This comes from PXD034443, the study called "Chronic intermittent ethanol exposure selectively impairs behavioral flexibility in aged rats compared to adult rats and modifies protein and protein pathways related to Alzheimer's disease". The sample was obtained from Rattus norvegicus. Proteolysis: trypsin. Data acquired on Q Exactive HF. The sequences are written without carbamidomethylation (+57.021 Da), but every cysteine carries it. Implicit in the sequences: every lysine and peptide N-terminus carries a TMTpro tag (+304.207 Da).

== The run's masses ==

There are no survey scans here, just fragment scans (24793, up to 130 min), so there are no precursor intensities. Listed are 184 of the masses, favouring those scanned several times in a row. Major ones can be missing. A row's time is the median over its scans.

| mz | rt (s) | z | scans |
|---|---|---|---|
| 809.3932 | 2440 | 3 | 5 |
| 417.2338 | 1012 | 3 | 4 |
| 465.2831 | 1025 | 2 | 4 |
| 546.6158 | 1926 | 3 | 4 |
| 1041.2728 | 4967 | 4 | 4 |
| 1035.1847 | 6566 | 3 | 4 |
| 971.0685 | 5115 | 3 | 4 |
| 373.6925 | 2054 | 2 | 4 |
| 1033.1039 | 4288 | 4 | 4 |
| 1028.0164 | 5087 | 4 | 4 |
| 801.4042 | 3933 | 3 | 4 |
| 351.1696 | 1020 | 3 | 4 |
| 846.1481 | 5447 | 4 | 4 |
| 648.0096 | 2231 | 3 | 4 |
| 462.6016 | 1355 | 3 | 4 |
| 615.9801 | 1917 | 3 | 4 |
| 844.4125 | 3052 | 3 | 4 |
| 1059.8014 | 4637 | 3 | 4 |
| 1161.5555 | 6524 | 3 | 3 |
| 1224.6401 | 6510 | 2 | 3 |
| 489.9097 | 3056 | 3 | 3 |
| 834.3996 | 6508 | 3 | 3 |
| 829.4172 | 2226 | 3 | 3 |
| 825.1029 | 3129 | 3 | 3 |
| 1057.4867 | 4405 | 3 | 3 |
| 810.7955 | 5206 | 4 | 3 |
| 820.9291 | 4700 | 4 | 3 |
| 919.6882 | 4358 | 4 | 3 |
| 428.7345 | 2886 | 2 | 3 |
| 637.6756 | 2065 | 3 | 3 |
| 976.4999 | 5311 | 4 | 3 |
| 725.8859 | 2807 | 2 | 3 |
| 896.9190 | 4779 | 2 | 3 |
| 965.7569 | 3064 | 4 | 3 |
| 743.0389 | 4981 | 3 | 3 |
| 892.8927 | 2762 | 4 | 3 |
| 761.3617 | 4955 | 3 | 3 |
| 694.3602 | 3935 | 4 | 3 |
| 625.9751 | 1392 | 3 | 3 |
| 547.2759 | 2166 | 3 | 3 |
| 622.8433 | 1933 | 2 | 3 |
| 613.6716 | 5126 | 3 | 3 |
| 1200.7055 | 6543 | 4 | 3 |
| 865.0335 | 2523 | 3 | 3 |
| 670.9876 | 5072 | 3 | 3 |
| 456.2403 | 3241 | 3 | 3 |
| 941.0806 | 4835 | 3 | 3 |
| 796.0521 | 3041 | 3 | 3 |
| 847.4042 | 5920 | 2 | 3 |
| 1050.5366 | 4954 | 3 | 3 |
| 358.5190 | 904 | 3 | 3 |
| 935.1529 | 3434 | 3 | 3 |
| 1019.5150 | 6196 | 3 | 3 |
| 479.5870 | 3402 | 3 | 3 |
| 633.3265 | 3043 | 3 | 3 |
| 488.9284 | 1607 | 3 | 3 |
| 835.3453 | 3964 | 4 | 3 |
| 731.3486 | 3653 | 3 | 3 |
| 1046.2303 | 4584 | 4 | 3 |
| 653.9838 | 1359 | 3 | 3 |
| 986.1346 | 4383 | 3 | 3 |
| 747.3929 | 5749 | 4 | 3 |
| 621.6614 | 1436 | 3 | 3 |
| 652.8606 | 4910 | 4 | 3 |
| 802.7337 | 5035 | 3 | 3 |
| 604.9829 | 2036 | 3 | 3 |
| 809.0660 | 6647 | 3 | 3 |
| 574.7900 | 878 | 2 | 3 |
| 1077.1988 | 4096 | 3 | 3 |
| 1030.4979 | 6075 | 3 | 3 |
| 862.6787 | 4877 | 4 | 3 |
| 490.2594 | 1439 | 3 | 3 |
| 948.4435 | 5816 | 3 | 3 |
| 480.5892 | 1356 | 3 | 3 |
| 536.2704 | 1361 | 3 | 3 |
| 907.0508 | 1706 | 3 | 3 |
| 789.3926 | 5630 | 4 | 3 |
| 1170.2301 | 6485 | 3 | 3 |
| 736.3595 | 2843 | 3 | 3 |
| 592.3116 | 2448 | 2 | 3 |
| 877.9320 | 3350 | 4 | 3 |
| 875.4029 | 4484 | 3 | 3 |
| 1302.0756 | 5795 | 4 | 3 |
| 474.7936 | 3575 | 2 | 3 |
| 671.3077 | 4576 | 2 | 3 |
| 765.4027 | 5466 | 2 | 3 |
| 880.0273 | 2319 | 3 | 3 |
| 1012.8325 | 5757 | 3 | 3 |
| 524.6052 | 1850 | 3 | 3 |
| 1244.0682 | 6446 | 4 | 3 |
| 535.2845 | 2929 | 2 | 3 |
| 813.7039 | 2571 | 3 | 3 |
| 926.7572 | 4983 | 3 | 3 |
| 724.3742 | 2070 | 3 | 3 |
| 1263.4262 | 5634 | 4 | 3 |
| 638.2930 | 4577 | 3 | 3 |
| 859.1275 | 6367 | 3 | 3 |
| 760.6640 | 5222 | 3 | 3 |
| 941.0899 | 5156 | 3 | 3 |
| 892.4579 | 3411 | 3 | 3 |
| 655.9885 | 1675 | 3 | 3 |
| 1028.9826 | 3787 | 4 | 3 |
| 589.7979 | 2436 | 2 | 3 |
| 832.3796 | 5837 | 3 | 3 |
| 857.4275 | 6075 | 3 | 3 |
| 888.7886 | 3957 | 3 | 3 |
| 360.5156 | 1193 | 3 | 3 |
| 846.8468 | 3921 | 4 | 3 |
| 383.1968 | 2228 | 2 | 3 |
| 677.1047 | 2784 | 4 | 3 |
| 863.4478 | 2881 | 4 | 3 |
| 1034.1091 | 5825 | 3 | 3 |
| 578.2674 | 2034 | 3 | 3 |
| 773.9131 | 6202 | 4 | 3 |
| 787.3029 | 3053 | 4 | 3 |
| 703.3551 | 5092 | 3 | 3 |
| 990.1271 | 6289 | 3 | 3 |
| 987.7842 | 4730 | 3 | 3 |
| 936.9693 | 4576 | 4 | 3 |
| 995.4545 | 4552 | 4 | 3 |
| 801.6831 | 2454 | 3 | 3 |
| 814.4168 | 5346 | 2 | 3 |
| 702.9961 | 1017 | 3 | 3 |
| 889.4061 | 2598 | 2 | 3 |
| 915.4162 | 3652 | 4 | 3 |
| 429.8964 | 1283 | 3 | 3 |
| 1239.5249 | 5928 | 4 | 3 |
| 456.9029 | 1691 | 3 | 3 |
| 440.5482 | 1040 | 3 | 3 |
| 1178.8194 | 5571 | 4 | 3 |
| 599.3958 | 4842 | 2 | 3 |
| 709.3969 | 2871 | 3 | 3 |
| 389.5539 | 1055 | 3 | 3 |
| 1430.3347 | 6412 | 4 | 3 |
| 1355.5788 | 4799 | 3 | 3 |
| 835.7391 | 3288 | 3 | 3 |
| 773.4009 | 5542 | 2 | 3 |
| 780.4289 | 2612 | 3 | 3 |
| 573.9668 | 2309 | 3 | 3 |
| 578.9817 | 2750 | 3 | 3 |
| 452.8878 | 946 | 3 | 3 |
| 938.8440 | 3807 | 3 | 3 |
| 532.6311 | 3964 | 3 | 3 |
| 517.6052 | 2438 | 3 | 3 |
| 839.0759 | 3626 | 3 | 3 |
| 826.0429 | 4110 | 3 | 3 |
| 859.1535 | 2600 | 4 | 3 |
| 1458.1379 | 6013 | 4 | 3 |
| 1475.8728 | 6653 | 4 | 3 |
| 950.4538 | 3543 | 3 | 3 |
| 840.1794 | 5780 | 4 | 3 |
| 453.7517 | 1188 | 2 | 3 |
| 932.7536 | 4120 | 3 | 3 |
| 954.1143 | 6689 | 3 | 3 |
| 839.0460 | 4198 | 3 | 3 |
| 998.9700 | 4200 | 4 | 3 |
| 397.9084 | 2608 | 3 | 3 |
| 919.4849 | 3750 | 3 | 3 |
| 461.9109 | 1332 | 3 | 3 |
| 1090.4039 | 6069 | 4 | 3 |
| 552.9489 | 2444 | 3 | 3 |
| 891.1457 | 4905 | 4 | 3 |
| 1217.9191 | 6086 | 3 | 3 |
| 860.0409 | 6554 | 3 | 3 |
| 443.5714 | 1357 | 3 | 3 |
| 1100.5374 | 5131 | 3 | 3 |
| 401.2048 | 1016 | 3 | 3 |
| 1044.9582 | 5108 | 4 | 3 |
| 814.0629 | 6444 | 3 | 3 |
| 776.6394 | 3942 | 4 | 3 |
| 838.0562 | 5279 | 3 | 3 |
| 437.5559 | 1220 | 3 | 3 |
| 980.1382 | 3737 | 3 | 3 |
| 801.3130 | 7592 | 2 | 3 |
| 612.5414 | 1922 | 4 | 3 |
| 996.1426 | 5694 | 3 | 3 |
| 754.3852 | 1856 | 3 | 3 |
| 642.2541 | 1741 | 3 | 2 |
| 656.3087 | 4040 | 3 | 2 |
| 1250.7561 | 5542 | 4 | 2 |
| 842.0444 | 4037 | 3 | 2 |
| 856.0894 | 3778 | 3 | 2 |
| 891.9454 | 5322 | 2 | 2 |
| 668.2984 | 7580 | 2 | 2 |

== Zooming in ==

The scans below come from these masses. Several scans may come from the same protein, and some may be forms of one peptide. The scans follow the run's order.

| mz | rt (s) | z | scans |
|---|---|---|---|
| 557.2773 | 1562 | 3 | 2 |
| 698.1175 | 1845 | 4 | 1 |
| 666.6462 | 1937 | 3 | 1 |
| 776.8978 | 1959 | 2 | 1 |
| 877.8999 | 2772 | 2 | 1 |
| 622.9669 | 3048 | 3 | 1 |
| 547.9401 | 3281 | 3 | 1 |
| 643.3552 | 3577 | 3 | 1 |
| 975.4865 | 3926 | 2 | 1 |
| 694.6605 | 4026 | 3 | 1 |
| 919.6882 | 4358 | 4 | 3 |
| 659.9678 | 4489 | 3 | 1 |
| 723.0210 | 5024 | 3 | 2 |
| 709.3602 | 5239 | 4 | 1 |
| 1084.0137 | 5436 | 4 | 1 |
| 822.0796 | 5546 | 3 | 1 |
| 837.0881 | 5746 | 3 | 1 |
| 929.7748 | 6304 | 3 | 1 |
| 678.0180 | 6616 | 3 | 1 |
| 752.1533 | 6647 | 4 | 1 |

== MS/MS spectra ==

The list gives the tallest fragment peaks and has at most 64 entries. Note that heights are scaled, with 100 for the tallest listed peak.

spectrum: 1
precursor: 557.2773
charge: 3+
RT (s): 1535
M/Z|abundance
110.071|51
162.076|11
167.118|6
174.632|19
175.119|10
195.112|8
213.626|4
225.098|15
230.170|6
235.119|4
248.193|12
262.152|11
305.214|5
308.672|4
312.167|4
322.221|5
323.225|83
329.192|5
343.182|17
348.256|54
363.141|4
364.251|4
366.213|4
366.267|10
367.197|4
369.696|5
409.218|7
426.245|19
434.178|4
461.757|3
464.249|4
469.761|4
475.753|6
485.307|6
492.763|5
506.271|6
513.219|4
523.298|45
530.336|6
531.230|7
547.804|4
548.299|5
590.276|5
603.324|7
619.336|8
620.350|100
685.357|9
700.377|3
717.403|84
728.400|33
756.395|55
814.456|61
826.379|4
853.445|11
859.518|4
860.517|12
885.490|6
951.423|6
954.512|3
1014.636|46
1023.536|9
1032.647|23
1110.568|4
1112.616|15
Best hit: unidentified

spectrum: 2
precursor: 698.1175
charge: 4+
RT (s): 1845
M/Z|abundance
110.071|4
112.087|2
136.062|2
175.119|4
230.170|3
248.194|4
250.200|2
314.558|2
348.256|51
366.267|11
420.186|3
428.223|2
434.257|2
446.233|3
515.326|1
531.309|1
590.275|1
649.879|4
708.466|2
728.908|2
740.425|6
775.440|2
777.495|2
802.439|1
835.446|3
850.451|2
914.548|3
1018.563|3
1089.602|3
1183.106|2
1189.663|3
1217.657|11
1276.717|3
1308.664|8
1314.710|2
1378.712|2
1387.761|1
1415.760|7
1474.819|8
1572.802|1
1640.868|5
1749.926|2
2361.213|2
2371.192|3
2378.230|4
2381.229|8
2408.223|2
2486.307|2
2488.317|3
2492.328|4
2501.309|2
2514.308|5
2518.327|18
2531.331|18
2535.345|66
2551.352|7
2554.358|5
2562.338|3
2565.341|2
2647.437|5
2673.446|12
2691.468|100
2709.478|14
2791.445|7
Best hit: ARPYPEAQPTPQHHS[Phospho]TKR
Certainty: 95%
Fragment matches:
175.119 → y1+ +R
708.466 → y3+ +TK
1572.802 → y10+
1018.563 → b6+
1089.602 → b7+ +A
1217.657 → b8+ +Q
1314.710 → b9+ +P
1415.760 → b10+ +T
1640.868 → b12+ +PQ
777.495 → y4-H3PO4+
914.548 → y5-H3PO4+
1276.717 → y8-H3PO4+
1474.819 → y10-H3PO4+
515.326 → b2-NH3+
775.440 → b4-NH3+
348.256 → a1+
1189.663 → a8+
1387.761 → a10+
110.071 → Imm-H
112.087 → Imm-R-NH3

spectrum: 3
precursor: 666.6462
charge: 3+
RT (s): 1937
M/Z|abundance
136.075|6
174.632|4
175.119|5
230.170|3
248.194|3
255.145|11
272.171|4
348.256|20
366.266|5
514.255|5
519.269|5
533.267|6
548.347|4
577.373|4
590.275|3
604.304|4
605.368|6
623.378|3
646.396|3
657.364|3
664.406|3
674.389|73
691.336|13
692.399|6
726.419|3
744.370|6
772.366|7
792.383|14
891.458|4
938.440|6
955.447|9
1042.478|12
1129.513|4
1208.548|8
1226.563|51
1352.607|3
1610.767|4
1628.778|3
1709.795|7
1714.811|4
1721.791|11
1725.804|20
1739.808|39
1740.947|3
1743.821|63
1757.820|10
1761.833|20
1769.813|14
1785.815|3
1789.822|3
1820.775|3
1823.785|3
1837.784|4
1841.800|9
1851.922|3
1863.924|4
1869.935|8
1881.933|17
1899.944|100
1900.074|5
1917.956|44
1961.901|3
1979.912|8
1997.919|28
Best hit: SRGS[Phospho]PSSYTSASSSPR
Certainty: 99%
Fragment matches:
175.119 → y1+ +R
272.171 → y2+ +P
533.267 → y5+ +SSS
604.304 → y6+ +A
691.336 → y7+ +S
792.383 → y8+ +T
955.447 → y9+ +Y
1042.478 → y10+ +S
1129.513 → y11+ +S
1226.563 → y12+ +P
548.347 → b2+ +SR
605.368 → b3+ +G
772.366 → b4+ +S[Phospho]
255.145 → y2-NH3+
1208.548 → y12-H2O+
1352.607 → y14-H3PO4+
674.389 → b4-H3PO4+
938.440 → b6-H2O+
1628.778 → b14-H3PO4+
577.373 → a3+
744.370 → a4+
1997.919 → precursor+
136.075 → Imm-Y

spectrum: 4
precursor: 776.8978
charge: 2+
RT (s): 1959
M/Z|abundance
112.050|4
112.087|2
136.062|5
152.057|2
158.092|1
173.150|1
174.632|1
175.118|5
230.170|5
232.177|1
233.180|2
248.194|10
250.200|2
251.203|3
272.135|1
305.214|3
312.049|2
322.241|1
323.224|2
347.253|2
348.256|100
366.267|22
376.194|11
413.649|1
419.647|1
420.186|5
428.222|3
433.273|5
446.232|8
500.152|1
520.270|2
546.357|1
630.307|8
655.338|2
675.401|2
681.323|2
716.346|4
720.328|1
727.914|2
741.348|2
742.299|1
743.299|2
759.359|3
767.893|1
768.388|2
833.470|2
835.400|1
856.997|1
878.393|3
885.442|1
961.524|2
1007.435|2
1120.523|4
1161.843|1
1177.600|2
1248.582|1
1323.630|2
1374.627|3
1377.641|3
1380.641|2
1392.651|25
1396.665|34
Best hit: QLESAQTDSNR
Certainty: 90%
Fragment matches:
175.118 → y1+ +R
376.194 → y3+ +SN
720.328 → y6+ +QTD
878.393 → y8+ +SA
1007.435 → y9+ +E
1120.523 → y10+ +L
433.273 → b1+ +Q
546.357 → b2+ +L
675.401 → b3+ +E
833.470 → b5+ +SA
961.524 → b6+ +Q
1177.600 → b8+ +TD
158.092 → y1-NH3+
272.135 → y2-NH3+
767.893 → precursor-H2O++
768.388 → precursor-NH3++
112.087 → Imm-R-NH3
305.214 → cleaved tag

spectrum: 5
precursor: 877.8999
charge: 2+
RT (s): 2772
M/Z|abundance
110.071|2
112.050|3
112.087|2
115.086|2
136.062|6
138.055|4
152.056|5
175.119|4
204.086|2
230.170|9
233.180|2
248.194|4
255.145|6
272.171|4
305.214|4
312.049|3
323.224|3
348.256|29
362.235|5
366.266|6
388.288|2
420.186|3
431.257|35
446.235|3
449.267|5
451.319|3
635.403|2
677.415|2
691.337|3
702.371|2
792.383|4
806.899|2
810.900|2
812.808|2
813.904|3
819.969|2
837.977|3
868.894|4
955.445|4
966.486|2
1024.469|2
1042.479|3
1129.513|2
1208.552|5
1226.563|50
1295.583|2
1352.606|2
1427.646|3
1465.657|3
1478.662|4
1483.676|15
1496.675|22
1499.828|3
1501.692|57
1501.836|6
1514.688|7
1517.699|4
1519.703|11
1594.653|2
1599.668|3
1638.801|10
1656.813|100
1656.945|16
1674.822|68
Against scan 3, this peptide measures about 243.13 Da lighter. Shared peaks include that scan's y1+, y2+, y7+, y8+, y9+, y10+, y11+ and y12+. Moved by the same mass: that scan's b3+ to 362.235 (b1+ here).
Best hit: GS[Phospho]PSSYTSASSSPR
Certainty: 99%
Fragment matches:
175.119 → y1+ +R
272.171 → y2+ +P
446.235 → y4+ +SS
691.337 → y7+ +SAS
792.383 → y8+ +T
955.445 → y9+ +Y
1042.479 → y10+ +S
1129.513 → y11+ +S
1226.563 → y12+ +P
362.235 → b1+ +G
255.145 → y2-NH3+
1024.469 → y10-H2O+
1208.552 → y12-H2O+
1295.583 → y13-H3PO4+
431.257 → b2-H3PO4+
702.371 → b5-H3PO4+
966.486 → b7-H3PO4+
868.894 → precursor-H2O++
112.087 → Imm-R-NH3
305.214 → cleaved tag

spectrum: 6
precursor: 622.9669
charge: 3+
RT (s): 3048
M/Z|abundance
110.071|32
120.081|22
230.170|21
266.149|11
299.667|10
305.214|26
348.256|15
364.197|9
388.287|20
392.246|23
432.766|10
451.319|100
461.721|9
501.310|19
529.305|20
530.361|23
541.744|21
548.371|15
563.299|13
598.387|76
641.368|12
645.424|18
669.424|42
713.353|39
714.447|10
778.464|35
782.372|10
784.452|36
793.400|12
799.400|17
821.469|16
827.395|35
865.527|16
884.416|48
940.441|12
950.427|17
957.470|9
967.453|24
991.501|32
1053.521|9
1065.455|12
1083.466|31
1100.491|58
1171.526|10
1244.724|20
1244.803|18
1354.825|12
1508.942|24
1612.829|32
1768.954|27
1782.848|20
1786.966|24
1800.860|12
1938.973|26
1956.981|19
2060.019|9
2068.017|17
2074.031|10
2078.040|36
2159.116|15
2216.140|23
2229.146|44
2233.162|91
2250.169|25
Best hit: SHS[Phospho]DNGTDAFK
Certainty: 99%
Fragment matches:
451.319 → y1+ +K
598.387 → y2+ +F
669.424 → y3+ +A
784.452 → y4+ +D
392.246 → b1+ +S
529.305 → b2+ +H
299.667 → b3-H3PO4++
713.353 → b4-H3PO4+
827.395 → b5-H3PO4+
884.416 → b6-H3PO4+
1100.491 → b8-H3PO4+
1171.526 → b9-H3PO4+
501.310 → a2+
110.071 → Imm-H
120.081 → Imm-F
305.214 → cleaved tag

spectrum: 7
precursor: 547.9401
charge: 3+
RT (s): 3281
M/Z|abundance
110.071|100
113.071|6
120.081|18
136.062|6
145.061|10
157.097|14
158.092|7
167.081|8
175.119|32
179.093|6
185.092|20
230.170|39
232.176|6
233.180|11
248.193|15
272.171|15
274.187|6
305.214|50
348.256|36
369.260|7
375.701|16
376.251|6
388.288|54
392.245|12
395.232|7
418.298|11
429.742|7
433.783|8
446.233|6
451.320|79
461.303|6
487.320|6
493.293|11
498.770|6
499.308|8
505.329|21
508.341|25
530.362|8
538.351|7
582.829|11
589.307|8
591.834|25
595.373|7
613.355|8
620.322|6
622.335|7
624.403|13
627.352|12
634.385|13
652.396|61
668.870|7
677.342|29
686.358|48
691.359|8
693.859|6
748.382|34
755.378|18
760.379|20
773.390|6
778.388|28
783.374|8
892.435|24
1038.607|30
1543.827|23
Best hit: LSFHS[Phospho]PSAQQR
Certainty: 99%
Fragment matches:
175.119 → y1+ +R
589.307 → y5+
686.358 → y6+ +P
418.298 → b1+ +L
505.329 → b2+ +S
652.396 → b3+ +F
395.232 → b4++ +H
158.092 → y1-NH3+
755.378 → y7-H3PO4+
892.435 → y8-H3PO4+
487.320 → b2-H2O+
634.385 → b3-H2O+
429.742 → b5-H3PO4++
624.403 → a3+
110.071 → Imm-H
120.081 → Imm-F
305.214 → cleaved tag

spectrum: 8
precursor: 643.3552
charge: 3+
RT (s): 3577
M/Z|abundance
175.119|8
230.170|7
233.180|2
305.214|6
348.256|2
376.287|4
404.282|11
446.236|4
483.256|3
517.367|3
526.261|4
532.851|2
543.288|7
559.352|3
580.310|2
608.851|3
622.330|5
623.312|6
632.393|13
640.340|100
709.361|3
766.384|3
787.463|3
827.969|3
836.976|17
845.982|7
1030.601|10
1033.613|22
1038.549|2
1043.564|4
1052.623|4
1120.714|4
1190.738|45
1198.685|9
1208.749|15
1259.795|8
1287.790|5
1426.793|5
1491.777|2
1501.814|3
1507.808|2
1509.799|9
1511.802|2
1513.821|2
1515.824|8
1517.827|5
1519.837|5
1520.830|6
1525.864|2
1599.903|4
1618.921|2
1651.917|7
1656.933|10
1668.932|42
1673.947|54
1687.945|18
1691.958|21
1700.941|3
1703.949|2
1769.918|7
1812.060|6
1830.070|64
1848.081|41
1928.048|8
Best hit: VLDKGS[Phospho]PPPSSR
Certainty: 99%
Fragment matches:
175.119 → y1+ +R
446.236 → y4+ +PSS
543.288 → y5+ +P
640.340 → y6+ +P
404.282 → b1+ +V
517.367 → b2+ +L
632.393 → b3+ +D
532.851 → b4++ +K
526.261 → y5-NH3+
622.330 → y6-H2O+
623.312 → y6-NH3+
709.361 → y7-H3PO4+
766.384 → y8-H3PO4+
1198.685 → y9-H3PO4+
1426.793 → y11-H3PO4+
1190.738 → b6-H3PO4+
1287.790 → b7-H3PO4+
376.287 → a1+
1928.048 → precursor+
305.214 → cleaved tag

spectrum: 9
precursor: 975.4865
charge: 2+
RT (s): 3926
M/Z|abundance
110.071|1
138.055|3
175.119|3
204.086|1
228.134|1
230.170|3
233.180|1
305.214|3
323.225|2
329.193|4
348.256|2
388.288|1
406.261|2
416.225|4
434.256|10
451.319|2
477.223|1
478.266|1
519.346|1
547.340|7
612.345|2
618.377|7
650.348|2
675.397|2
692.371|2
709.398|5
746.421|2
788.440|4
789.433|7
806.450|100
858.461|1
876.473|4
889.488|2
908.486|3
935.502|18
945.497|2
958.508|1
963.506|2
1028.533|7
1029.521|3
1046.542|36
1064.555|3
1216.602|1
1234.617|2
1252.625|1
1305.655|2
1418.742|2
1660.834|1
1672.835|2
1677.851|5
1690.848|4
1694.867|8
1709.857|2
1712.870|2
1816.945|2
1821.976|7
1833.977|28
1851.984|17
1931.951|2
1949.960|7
Best hit: ELAGNSST[Phospho]PPPVSPGR
Certainty: 98%
Fragment matches:
175.119 → y1+ +R
329.193 → y3+ +PG
416.225 → y4+ +S
612.345 → y6+ +PV
709.398 → y7+ +P
806.450 → y8+ +P
434.256 → b1+ +E
547.340 → b2+ +L
618.377 → b3+ +A
675.397 → b4+ +G
876.473 → b6+ +NS
963.506 → b7+ +S
692.371 → y7-NH3+
788.440 → y8-H2O+
889.488 → y9-H3PO4+
1234.617 → y13-H3PO4+
1305.655 → y14-H3PO4+
1418.742 → y15-H3PO4+
858.461 → b6-H2O+
945.497 → b7-H2O+
1046.542 → b8-H3PO4+
406.261 → a1+
519.346 → a2+
1949.960 → precursor+
478.266 → int. PPPVS
305.214 → cleaved tag

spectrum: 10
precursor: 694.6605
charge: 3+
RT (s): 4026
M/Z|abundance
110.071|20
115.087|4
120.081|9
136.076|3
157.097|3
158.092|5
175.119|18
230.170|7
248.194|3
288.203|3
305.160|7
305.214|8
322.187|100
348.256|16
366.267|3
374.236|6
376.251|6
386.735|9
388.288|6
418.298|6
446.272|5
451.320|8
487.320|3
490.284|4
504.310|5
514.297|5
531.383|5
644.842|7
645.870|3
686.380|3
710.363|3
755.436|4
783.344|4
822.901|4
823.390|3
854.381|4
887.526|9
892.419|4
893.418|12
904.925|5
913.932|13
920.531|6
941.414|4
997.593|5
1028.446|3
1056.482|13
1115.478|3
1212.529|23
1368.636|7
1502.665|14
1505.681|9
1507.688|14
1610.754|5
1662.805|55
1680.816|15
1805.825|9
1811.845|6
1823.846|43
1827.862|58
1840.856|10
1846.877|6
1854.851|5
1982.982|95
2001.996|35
Best hit: S[Phospho]LERPSSSASMAGDFR
Certainty: 99%
Fragment matches:
175.119 → y1+ +R
322.187 → y2+ +F
783.344 → y7+
854.381 → y8+ +A
941.414 → y9+ +S
1028.446 → y10+ +S
1115.478 → y11+ +S
1212.529 → y12+ +P
1368.636 → y13+ +R
1610.754 → y15+ +LE
158.092 → y1-NH3+
305.160 → y2-NH3+
487.320 → b2-H3PO4+
386.735 → b4-H3PO4++
644.842 → b10-H3PO4++
710.363 → b11-H3PO4++
1662.805 → b14-H3PO4+
120.081 → Imm-F
305.214 → cleaved tag

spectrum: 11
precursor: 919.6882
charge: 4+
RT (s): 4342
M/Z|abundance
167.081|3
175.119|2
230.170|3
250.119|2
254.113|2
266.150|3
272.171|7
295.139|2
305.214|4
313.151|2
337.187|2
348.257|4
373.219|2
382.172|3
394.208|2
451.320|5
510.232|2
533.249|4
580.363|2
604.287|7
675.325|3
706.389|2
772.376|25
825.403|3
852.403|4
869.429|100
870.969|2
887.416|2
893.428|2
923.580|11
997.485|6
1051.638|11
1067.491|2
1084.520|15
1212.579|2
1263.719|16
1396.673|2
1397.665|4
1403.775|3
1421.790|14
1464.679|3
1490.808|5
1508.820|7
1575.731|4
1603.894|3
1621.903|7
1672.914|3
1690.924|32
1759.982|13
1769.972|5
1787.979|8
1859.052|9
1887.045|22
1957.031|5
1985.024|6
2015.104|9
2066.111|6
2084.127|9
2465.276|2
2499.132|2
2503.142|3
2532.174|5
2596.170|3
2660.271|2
Best hit: AKDQPDGTSLS[Phospho]PVQS[Phospho]PSQSQPPAACTPR
Certainty: 95%
Fragment matches:
175.119 → y1+ +R
272.171 → y2+ +P
373.219 → y3+ +T
533.249 → y4+ +C
604.287 → y5+ +A
675.325 → y6+ +A
772.376 → y7+ +P
869.429 → y8+ +P
997.485 → y9+ +Q
1084.520 → y10+ +S
1212.579 → y11+ +Q
1396.673 → y13+ +PS
923.580 → b3+ +AKD
1051.638 → b4+ +Q
1263.719 → b6+ +PD
1421.790 → b8+ +GT
1508.820 → b9+ +S
1621.903 → b10+ +L
1985.024 → b13+ +S[Phospho]PV
852.403 → y8-NH3+
1067.491 → y10-NH3+
1403.775 → b8-H2O+
1490.808 → b9-H2O+
1603.894 → b10-H2O+
1690.924 → b11-H3PO4+
1787.979 → b12-H3PO4+
1887.045 → b13-H3PO4+
2015.104 → b14-H3PO4+
348.257 → a1+
1957.031 → a13+
266.150 → int. PPA
295.139 → int. PSQ-H2O
313.151 → int. PSQ
337.187 → int. PPAA
394.208 → int. QPPA
305.214 → cleaved tag
1397.665 → y13+ isotope

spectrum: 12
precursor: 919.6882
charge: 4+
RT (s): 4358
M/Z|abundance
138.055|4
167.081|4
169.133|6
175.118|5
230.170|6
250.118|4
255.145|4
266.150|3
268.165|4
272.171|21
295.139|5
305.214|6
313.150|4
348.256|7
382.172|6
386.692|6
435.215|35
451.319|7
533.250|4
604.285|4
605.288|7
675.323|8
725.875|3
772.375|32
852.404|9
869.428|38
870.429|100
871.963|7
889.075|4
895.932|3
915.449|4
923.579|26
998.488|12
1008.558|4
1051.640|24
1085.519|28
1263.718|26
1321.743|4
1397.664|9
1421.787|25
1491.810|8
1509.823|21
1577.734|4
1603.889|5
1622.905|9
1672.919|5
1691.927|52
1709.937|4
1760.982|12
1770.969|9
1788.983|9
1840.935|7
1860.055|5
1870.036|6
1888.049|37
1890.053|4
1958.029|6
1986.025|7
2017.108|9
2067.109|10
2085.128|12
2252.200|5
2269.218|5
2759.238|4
Best hit: AKDQPDGTSLS[Phospho]PVQS[Phospho]PSQSQPPAACTPR
Certainty: 25%
Competing matches: AKDQPDGTSLSPVQS[Phospho]PSQS[Phospho]QPPAACTPR, 10%; AKDQPDGTSLS[Phospho]PVQSPSQS[Phospho]QPPAACTPR, 10%; AKDQPDGTS[Phospho]LSPVQS[Phospho]PSQSQPPAACTPR, 10%; other, 45%
Fragment matches (best match):
175.118 → y1+ +R
272.171 → y2+ +P
533.250 → y4+ +CT
604.285 → y5+ +A
675.323 → y6+ +A
772.375 → y7+ +P
386.692 → y7++
869.428 → y8+ +P
435.215 → y8++
923.579 → b3+ +AKD
1051.640 → b4+ +Q
1263.718 → b6+ +PD
1421.787 → b8+ +GT
255.145 → y2-NH3+
852.404 → y8-NH3+
1603.889 → b10-H2O+
348.256 → a1+
266.150 → int. PPA
295.139 → int. PSQ-H2O
313.150 → int. PSQ
305.214 → cleaved tag

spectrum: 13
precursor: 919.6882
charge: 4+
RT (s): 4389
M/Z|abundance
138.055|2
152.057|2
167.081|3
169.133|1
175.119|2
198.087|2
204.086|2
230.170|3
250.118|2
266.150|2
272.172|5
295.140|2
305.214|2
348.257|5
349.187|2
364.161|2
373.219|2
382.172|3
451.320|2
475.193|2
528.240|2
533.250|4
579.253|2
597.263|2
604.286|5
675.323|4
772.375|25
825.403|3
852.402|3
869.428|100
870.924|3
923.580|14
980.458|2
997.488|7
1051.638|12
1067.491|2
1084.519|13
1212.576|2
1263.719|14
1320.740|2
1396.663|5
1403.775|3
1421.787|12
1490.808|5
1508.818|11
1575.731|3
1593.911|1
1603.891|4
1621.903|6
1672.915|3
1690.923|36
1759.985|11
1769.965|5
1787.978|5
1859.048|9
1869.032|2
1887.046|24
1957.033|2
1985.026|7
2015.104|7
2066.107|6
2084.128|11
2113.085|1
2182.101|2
Same precursor as scan 11. The peaks in common include that scan's y5+, y6+, y7+, y8+, y9+, y10+, y11+ and y13+.
Best hit: AKDQPDGTSLS[Phospho]PVQS[Phospho]PSQSQPPAACTPR
Certainty: 99%
Fragment matches:
175.119 → y1+ +R
272.172 → y2+ +P
373.219 → y3+ +T
533.250 → y4+ +C
604.286 → y5+ +A
675.323 → y6+ +A
772.375 → y7+ +P
869.428 → y8+ +P
997.488 → y9+ +Q
1084.519 → y10+ +S
1212.576 → y11+ +Q
1396.663 → y13+ +PS
923.580 → b3+ +AKD
1051.638 → b4+ +Q
1263.719 → b6+ +PD
1320.740 → b7+ +G
1421.787 → b8+ +T
1508.818 → b9+ +S
1621.903 → b10+ +L
1985.026 → b13+ +S[Phospho]PV
2113.085 → b14+ +Q
852.402 → y8-NH3+
980.458 → y9-NH3+
1067.491 → y10-NH3+
1403.775 → b8-H2O+
1490.808 → b9-H2O+
1603.891 → b10-H2O+
1690.923 → b11-H3PO4+
1787.978 → b12-H3PO4+
1887.046 → b13-H3PO4+
2015.104 → b14-H3PO4+
2182.101 → b15-H3PO4+
348.257 → a1+
1593.911 → a10+
1957.033 → a13+
266.150 → int. PPA
528.240 → int. PSQSQ
305.214 → cleaved tag

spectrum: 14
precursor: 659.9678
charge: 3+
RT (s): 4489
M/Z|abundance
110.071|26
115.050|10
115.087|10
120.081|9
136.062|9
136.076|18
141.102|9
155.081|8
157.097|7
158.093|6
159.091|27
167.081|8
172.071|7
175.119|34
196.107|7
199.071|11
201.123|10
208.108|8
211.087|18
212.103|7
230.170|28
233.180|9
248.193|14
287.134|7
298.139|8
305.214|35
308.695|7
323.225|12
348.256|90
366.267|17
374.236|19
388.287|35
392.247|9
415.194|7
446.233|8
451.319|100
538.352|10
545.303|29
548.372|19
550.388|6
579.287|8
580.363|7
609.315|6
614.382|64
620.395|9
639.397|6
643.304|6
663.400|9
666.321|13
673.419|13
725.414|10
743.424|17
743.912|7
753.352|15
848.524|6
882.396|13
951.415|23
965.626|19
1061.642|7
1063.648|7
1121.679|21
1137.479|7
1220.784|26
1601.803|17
Best hit: GCGSSES[Phospho]WEYK
Certainty: 99%
Fragment matches:
451.319 → y1+ +K
614.382 → y2+ +Y
743.424 → y3+ +E
579.287 → b3+ +GCG
666.321 → b4+ +S
753.352 → b5+ +S
882.396 → b6+ +E
725.414 → y3-H2O+
951.415 → b7-H3PO4+
136.076 → Imm-Y
159.091 → Imm-W
305.214 → cleaved tag

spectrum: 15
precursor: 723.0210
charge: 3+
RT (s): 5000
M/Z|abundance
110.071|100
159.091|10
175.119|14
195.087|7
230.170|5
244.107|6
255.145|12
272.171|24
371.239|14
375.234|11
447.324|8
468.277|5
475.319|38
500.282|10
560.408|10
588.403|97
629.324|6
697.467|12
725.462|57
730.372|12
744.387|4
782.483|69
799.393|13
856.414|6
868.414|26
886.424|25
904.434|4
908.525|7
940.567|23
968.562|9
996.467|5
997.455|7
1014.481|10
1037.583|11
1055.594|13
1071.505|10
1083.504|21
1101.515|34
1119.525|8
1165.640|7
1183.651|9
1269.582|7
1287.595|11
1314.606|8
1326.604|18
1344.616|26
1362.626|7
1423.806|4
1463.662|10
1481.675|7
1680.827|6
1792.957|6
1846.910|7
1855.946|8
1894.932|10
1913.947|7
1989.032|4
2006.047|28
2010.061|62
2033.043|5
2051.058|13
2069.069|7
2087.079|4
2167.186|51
Best hit: GLLHGWSQSS[Phospho]TEEVPR
Certainty: 90%
Competing matches: GLLHGWSQS[Phospho]STEEVPR, 5%
Fragment matches (best match):
175.119 → y1+ +R
272.171 → y2+ +P
371.239 → y3+ +V
500.282 → y4+ +E
629.324 → y5+ +E
730.372 → y6+ +T
475.319 → b2+ +GL
588.403 → b3+ +L
725.462 → b4+ +H
782.483 → b5+ +G
968.562 → b6+ +W
1055.594 → b7+ +S
1183.651 → b8+ +Q
255.145 → y2-NH3+
799.393 → y7-H3PO4+
886.424 → y8-H3PO4+
1014.481 → y9-H3PO4+
1101.515 → y10-H3PO4+
1287.595 → y11-H3PO4+
1344.616 → y12-H3PO4+
1481.675 → y13-H3PO4+
1037.583 → b7-H2O+
1165.640 → b8-H2O+
447.324 → a2+
560.408 → a3+
697.467 → a4+
940.567 → a6+
195.087 → int. HG
244.107 → int. GW
110.071 → Imm-H
159.091 → Imm-W
Probably mixed in: YFETSALKEDVTR (3+, m/z 723.07): y3+ 375.234, b3+ 744.387, y10+ 1423.806, b10+ 1792.957

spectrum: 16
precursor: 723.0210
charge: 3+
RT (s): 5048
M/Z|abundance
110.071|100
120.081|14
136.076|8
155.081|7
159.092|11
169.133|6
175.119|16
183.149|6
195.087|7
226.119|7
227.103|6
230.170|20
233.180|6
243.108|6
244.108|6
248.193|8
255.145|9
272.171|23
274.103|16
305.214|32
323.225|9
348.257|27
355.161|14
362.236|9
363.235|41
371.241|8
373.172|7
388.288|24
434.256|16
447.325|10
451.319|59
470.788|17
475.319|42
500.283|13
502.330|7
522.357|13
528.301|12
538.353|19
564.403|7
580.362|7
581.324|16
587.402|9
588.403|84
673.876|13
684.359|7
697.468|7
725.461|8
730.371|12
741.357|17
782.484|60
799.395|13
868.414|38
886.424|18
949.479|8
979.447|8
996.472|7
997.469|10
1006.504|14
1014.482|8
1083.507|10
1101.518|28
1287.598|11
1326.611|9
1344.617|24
The same precursor as scan 15. Shared peaks include that scan's b3+, b4+, b5+, y1+, y2+, y3+, y4+ and y6+.
Best hit: GLLHGWSQSS[Phospho]TEEVPR
Certainty: 90%
Competing matches: GLLHGWSQS[Phospho]STEEVPR, 5%
Fragment matches (best match):
175.119 → y1+ +R
272.171 → y2+ +P
371.241 → y3+ +V
500.283 → y4+ +E
730.371 → y6+ +TE
362.236 → b1+ +G
475.319 → b2+ +L
588.403 → b3+ +L
725.461 → b4+ +H
363.235 → b4++
782.484 → b5+ +G
528.301 → b7++ +WS
255.145 → y2-NH3+
799.395 → y7-H3PO4+
886.424 → y8-H3PO4+
1014.482 → y9-H3PO4+
1101.518 → y10-H3PO4+
1287.598 → y11-H3PO4+
1344.617 → y12-H3PO4+
447.325 → a2+
697.468 → a4+
195.087 → int. HG
244.108 → int. GW
110.071 → Imm-H
159.092 → Imm-W
305.214 → cleaved tag

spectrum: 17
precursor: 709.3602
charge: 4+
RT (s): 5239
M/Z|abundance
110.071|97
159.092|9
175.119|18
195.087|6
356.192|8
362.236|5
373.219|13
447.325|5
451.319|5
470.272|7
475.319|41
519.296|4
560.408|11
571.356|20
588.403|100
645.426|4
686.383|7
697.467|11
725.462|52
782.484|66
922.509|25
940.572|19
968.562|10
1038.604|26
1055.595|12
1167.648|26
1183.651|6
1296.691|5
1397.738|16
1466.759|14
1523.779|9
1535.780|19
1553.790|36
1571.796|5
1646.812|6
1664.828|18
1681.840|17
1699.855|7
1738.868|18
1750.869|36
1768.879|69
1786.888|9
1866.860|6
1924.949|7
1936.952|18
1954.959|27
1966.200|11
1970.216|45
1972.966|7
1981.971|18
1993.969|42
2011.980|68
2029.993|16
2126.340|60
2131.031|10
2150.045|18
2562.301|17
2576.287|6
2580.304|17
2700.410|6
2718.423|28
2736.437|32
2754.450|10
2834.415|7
Against scan 15, the neutral mass is about 667.37 Da heavier. Shared peaks include scan 15's b2+, b3+, b4+, b5+, b6+, b7+, b8+ and y1+. Shifted by that mass: scan 15's y3+ to 1038.604 (y9+ here), y4+ to 1167.648 (y10+ here), y5+ to 1296.691 (y11+ here), y6+ to 1397.738 (y12+ here).
Best hit: GLLHGWSQSS[Phospho]TEEVPRDVVPTR
Certainty: 70%
Competing matches: GLLHGWSQS[Phospho]STEEVPRDVVPTR, 20%; GLLHGWSQSST[Phospho]EEVPRDVVPTR, 5%
Fragment matches (best match):
175.119 → y1+ +R
373.219 → y3+ +PT
571.356 → y5+ +VV
686.383 → y6+ +D
470.272 → y8++ +PR
1038.604 → y9+ +V
1167.648 → y10+ +E
1296.691 → y11+ +E
1397.738 → y12+ +T
1866.860 → y16+
362.236 → b1+ +G
475.319 → b2+ +L
588.403 → b3+ +L
725.462 → b4+ +H
782.484 → b5+ +G
968.562 → b6+ +W
1055.595 → b7+ +S
1183.651 → b8+ +Q
356.192 → y3-NH3+
922.509 → y8-NH3+
1466.759 → y13-H3PO4+
1553.790 → y14-H3PO4+
1681.840 → y15-H3PO4+
1768.879 → y16-H3PO4+
1954.959 → y17-H3PO4+
2011.980 → y18-H3PO4+
519.296 → b7-H2O++
2131.031 → b16-H2O+
447.325 → a2+
560.408 → a3+
697.467 → a4+
940.572 → a6+
2834.415 → precursor+
195.087 → int. HG
110.071 → Imm-H
159.092 → Imm-W

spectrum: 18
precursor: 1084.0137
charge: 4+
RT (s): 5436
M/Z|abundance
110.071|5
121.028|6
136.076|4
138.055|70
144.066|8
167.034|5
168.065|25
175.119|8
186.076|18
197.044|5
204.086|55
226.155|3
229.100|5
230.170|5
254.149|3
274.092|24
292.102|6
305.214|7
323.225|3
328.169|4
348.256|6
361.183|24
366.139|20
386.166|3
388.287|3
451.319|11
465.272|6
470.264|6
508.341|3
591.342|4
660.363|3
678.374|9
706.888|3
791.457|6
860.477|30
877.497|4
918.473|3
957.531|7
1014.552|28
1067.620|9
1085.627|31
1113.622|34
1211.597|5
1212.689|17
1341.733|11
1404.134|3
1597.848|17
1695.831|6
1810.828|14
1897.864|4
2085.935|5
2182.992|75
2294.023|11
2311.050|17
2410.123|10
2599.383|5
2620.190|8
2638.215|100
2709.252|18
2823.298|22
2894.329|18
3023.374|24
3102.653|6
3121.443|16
Best hit: GTAGSLS[Phospho]PGVVEANAPMVQPSTSPGPAQEEAGENRVDGER
Certainty: 99%
Fragment matches:
175.119 → y1+ +R
361.183 → y3+ +GE
1810.828 → y17+
1897.864 → y18+ +S
2085.935 → y20+ +ST
2182.992 → y21+ +P
2311.050 → y22+ +Q
2410.123 → y23+ +V
2638.215 → y25+ +PM
2709.252 → y26+ +A
2823.298 → y27+ +N
2894.329 → y28+ +A
3023.374 → y29+ +E
591.342 → b4+
678.374 → b5+ +S
791.457 → b6+ +L
1211.597 → b10+
1695.831 → b15+
2294.023 → y22-NH3+
2620.190 → y25-H2O+
660.363 → b5-H2O+
860.477 → b7-H3PO4+
957.531 → b8-H3PO4+
1014.552 → b9-H3PO4+
1113.622 → b10-H3PO4+
1212.689 → b11-H3PO4+
1341.733 → b12-H3PO4+
1597.848 → b15-H3PO4+
229.100 → int. PM
254.149 → int. PGV
328.169 → int. PMV
386.166 → int. EANA
305.214 → cleaved tag

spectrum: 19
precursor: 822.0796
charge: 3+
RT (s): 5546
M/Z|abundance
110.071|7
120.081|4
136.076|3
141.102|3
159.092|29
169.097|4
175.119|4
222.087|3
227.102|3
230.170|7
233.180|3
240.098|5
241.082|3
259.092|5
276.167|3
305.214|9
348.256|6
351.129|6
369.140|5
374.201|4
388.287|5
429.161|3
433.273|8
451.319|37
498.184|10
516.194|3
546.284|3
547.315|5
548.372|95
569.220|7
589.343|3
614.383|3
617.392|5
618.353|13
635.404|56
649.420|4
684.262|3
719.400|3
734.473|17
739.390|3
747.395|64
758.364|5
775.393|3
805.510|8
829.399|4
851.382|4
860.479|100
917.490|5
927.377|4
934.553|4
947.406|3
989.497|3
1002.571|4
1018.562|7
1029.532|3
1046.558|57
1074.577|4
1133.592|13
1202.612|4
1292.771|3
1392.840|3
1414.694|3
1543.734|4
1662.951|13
Best hit: QNAEIWSS[Phospho]TEEAVSPK
Certainty: 80%
Competing matches: QNAEIWSST[Phospho]EEAVSPK, 15%
Fragment matches (best match):
451.319 → y1+ +K
548.372 → y2+ +P
635.404 → y3+ +S
734.473 → y4+ +V
805.510 → y5+ +A
934.553 → y6+ +E
433.273 → b1+ +Q
547.315 → b2+ +N
618.353 → b3+ +A
747.395 → b4+ +E
860.479 → b5+ +I
1046.558 → b6+ +W
1133.592 → b7+ +S
617.392 → y3-H2O+
1029.532 → b6-NH3+
1202.612 → b8-H3PO4+
719.400 → a4+
1018.562 → a6+
241.082 → int. EE-H2O
259.092 → int. EE
159.092 → Imm-W
305.214 → cleaved tag

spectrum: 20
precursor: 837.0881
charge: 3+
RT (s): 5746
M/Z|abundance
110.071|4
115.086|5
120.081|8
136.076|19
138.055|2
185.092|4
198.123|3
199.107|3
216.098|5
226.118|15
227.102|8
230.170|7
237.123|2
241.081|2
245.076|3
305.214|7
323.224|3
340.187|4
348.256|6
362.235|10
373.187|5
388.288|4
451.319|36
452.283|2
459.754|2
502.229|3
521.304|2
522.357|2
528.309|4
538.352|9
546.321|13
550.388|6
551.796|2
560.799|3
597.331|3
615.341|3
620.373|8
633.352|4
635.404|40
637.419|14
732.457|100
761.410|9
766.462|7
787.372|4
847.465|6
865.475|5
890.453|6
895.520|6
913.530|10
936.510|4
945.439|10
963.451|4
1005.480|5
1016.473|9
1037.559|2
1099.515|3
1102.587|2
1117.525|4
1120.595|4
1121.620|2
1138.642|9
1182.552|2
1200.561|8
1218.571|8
Best hit: FS[Phospho]VSGTATTYSQYPPSK
Certainty: 95%
Competing matches: FSVS[Phospho]GTATTYSQYPPSK, 5%
Fragment matches (best match):
451.319 → y1+ +K
538.352 → y2+ +S
635.404 → y3+ +P
732.457 → y4+ +P
895.520 → y5+ +Y
452.283 → b1+ +F
963.451 → b6+
521.304 → b2-H3PO4+
620.373 → b3-H3PO4+
787.372 → b4-H2O+
865.475 → b6-H3PO4+
945.439 → b6-H2O+
936.510 → b7-H3PO4+
1016.473 → b7-H2O+
1037.559 → b8-H3PO4+
1117.525 → b8-H2O+
1218.571 → b9-H2O+
185.092 → int. PS
216.098 → int. SQ
120.081 → Imm-F
136.076 → Imm-Y
305.214 → cleaved tag

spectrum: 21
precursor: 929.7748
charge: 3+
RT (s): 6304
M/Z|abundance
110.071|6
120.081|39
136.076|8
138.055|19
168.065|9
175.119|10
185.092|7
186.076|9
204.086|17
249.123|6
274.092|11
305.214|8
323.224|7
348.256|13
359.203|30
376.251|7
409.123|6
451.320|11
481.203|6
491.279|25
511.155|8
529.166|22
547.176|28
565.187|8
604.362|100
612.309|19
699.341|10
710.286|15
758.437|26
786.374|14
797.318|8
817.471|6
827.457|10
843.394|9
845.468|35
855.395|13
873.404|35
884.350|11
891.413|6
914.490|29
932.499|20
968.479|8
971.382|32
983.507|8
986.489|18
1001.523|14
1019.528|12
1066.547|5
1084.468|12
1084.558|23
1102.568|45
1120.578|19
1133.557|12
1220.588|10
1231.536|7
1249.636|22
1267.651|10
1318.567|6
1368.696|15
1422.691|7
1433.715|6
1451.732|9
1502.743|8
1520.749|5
Best hit: ADLPGSSSTFTTSFISSSPSS[Phospho]PSR
Certainty: 90%
Competing matches: ADLPGSSSTFTTSFISSSPS[Phospho]SPSR, 5%
Fragment matches (best match):
175.119 → y1+ +R
359.203 → y3+ +PS
710.286 → y6+ +PSS[Phospho]
797.318 → y7+ +S
884.350 → y8+ +S
971.382 → y9+ +S
1084.468 → y10+ +I
1231.536 → y11+ +F
1318.567 → y12+ +S
376.251 → b1+ +A
491.279 → b2+ +D
604.362 → b3+ +L
758.437 → b5+ +PG
845.468 → b6+ +S
932.499 → b7+ +S
1019.528 → b8+ +S
1120.578 → b9+ +T
1267.651 → b10+ +F
1368.696 → b11+ +T
612.309 → y6-H3PO4+
699.341 → y7-H3PO4+
786.374 → y8-H3PO4+
873.404 → y9-H3PO4+
986.489 → y10-H3PO4+
1133.557 → y11-H3PO4+
1220.588 → y12-H3PO4+
1422.691 → y14-H3PO4+
827.457 → b6-H2O+
914.490 → b7-H2O+
1001.523 → b8-H2O+
1102.568 → b9-H2O+
1249.636 → b10-H2O+
1451.732 → b12-H2O+
348.256 → a1+
817.471 → a6+
185.092 → int. SP
249.123 → int. TF
120.081 → Imm-F
305.214 → cleaved tag

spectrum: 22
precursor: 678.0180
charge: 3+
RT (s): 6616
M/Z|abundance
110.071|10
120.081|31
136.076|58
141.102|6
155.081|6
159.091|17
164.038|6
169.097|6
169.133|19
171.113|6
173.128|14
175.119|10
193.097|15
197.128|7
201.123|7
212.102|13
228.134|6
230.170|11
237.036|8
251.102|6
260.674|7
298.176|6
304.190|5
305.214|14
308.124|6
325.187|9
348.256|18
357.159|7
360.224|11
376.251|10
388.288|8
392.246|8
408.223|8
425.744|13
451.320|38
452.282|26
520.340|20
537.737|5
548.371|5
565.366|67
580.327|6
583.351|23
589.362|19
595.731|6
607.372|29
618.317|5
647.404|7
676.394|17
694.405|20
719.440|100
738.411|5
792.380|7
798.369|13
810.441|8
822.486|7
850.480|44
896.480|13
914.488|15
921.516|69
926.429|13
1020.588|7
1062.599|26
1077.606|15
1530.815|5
Best hit: FLPGMAVGYSSS[Phospho]K
Certainty: 99%
Fragment matches:
451.320 → y1+ +K
618.317 → y2+ +S[Phospho]
792.380 → y4+ +SS
452.282 → b1+ +F
565.366 → b2+ +L
719.440 → b4+ +PG
850.480 → b5+ +M
921.516 → b6+ +A
1020.588 → b7+ +V
1077.606 → b8+ +G
520.340 → y2-H3PO4+
260.674 → y2-H3PO4++
607.372 → y3-H3PO4+
304.190 → y3-H3PO4++
694.405 → y4-H3PO4+
914.488 → y6-H3PO4+
822.486 → a5+
155.081 → int. PG
171.113 → int. AV
228.134 → int. AVG
251.102 → int. YS
308.124 → int. GYS
357.159 → int. PGMA
120.081 → Imm-F
136.076 → Imm-Y
305.214 → cleaved tag

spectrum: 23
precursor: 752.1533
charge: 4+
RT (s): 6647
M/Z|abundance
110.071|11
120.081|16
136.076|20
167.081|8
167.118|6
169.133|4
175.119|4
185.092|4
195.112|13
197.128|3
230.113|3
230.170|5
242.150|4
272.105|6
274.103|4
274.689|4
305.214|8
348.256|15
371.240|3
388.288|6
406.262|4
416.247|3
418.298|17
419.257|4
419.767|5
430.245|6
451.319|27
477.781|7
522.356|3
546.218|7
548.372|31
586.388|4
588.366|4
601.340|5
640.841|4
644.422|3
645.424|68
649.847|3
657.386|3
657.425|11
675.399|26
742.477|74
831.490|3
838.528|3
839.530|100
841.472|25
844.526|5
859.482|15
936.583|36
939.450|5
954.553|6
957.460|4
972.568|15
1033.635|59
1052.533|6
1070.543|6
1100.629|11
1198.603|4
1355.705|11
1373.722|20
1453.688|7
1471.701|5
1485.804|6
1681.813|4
Best hit: TLSS[Phospho]PSLQTDGLMASVPPPPPPK
Certainty: 60%
Competing matches: TLS[Phospho]SPSLQTDGLMASVPPPPPPK, 35%
Fragment matches (best match):
451.319 → y1+ +K
548.372 → y2+ +P
274.689 → y2++
645.424 → y3+ +P
742.477 → y4+ +P
839.530 → y5+ +P
936.583 → y6+ +P
1033.635 → y7+ +P
406.262 → b1+ +T
957.460 → b6+
1070.543 → b7+ +L
1198.603 → b8+ +Q
1471.701 → b11+ +TDG
588.366 → b3-H2O+
675.399 → b4-H3PO4+
859.482 → b6-H3PO4+
939.450 → b6-H2O+
972.568 → b7-H3PO4+
1052.533 → b7-H2O+
1100.629 → b8-H3PO4+
1373.722 → b11-H3PO4+
1453.688 → b11-H2O+
167.081 → int. PS-H2O
167.118 → int. PP-CO
169.133 → int. VP-CO
185.092 → int. PS
195.112 → int. PP
197.128 → int. VP
230.113 → int. QT
242.150 → int. LQ
274.103 → int. TDG
305.214 → cleaved tag

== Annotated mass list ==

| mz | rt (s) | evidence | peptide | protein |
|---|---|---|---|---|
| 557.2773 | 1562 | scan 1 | unknown | - |
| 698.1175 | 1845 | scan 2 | ARPYPEAQPTPQHHS[Phospho]TKR | Grm3 |
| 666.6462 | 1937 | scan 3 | SRGS[Phospho]PSSYTSASSSPR | Epn3 |
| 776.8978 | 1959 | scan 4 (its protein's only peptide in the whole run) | QLESAQTDSNR | Kif5c (rests on one peptide) |
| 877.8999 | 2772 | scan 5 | GS[Phospho]PSSYTSASSSPR | Epn3 |
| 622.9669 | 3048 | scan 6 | SHS[Phospho]DNGTDAFK | Sorbs2 |
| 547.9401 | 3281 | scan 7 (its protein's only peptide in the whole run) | LSFHS[Phospho]PSAQQR | Kif13b (rests on one peptide) |
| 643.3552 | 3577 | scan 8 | VLDKGS[Phospho]PPPSSR | Bcl11b |
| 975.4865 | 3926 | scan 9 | ELAGNSST[Phospho]PPPVSPGR | Bcl11b |
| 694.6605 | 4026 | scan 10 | S[Phospho]LERPSSSASMAGDFR | Sorbs2 |
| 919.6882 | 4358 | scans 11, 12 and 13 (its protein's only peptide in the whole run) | AKDQPDGTSLS[Phospho]PVQS[Phospho]PSQSQPPAACTPR | Mprip (rests on one peptide) |
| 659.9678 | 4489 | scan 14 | GCGSSES[Phospho]WEYK | Nhsl1 |
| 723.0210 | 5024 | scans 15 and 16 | GLLHGWSQSS[Phospho]TEEVPR (site uncertain) | Sorbs2 |
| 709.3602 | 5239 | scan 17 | GLLHGWSQSS[Phospho]TEEVPRDVVPTR (site uncertain) | Sorbs2 |
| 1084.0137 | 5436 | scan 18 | GTAGSLS[Phospho]PGVVEANAPMVQPSTSPGPAQEEAGENRVDGER | Nhsl1 |
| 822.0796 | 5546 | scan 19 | QNAEIWSS[Phospho]TEEAVSPK (site uncertain) | Sorbs2 |
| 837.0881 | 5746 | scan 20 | FS[Phospho]VSGTATTYSQYPPSK (site uncertain) | Grm3 |
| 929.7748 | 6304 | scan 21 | ADLPGSSSTFTTSFISSSPSS[Phospho]PSR (site uncertain) | Sorbs2 |
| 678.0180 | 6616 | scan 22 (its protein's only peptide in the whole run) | FLPGMAVGYSSS[Phospho]K | Srm (rests on one peptide) |
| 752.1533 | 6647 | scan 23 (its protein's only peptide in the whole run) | TLSS[Phospho]PSLQTDGLMASVPPPPPPK (site uncertain) | Dock5 (rests on one peptide) |

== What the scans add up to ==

- Scans 2 and 20: 2 peptides of Metabotropic glutamate receptor 3 (Grm3, A0A8I6GM70). These scans cover residues 844-878 of its 903 residues.
- Scans 3 and 5: 2 peptides of Epsin-3 (Epn3, Q4V882). These scans cover residues 172-187 of its 608 residues.
- Scans 6, 10, 15, 16, 17, 19 and 21: 6 peptides of Sorbin and SH3 domain-containing protein 2 (Sorbs2, O35413). These scans cover residues 252-262, 334-349, 377-400, 458-473 and 583-604 of its 1196 residues.
- Scans 8 and 9: 2 peptides of BCL11 transcription factor B (Bcl11b, A0A0G2JTB3). These scans cover residues 132-143 and 406-421 of its 921 residues.
- Scans 14 and 18: 2 peptides of NHS-like 1 (Nhsl1, A0A8I6ASC1). These scans cover residues 620-630 and 1337-1376 of its 1667 residues.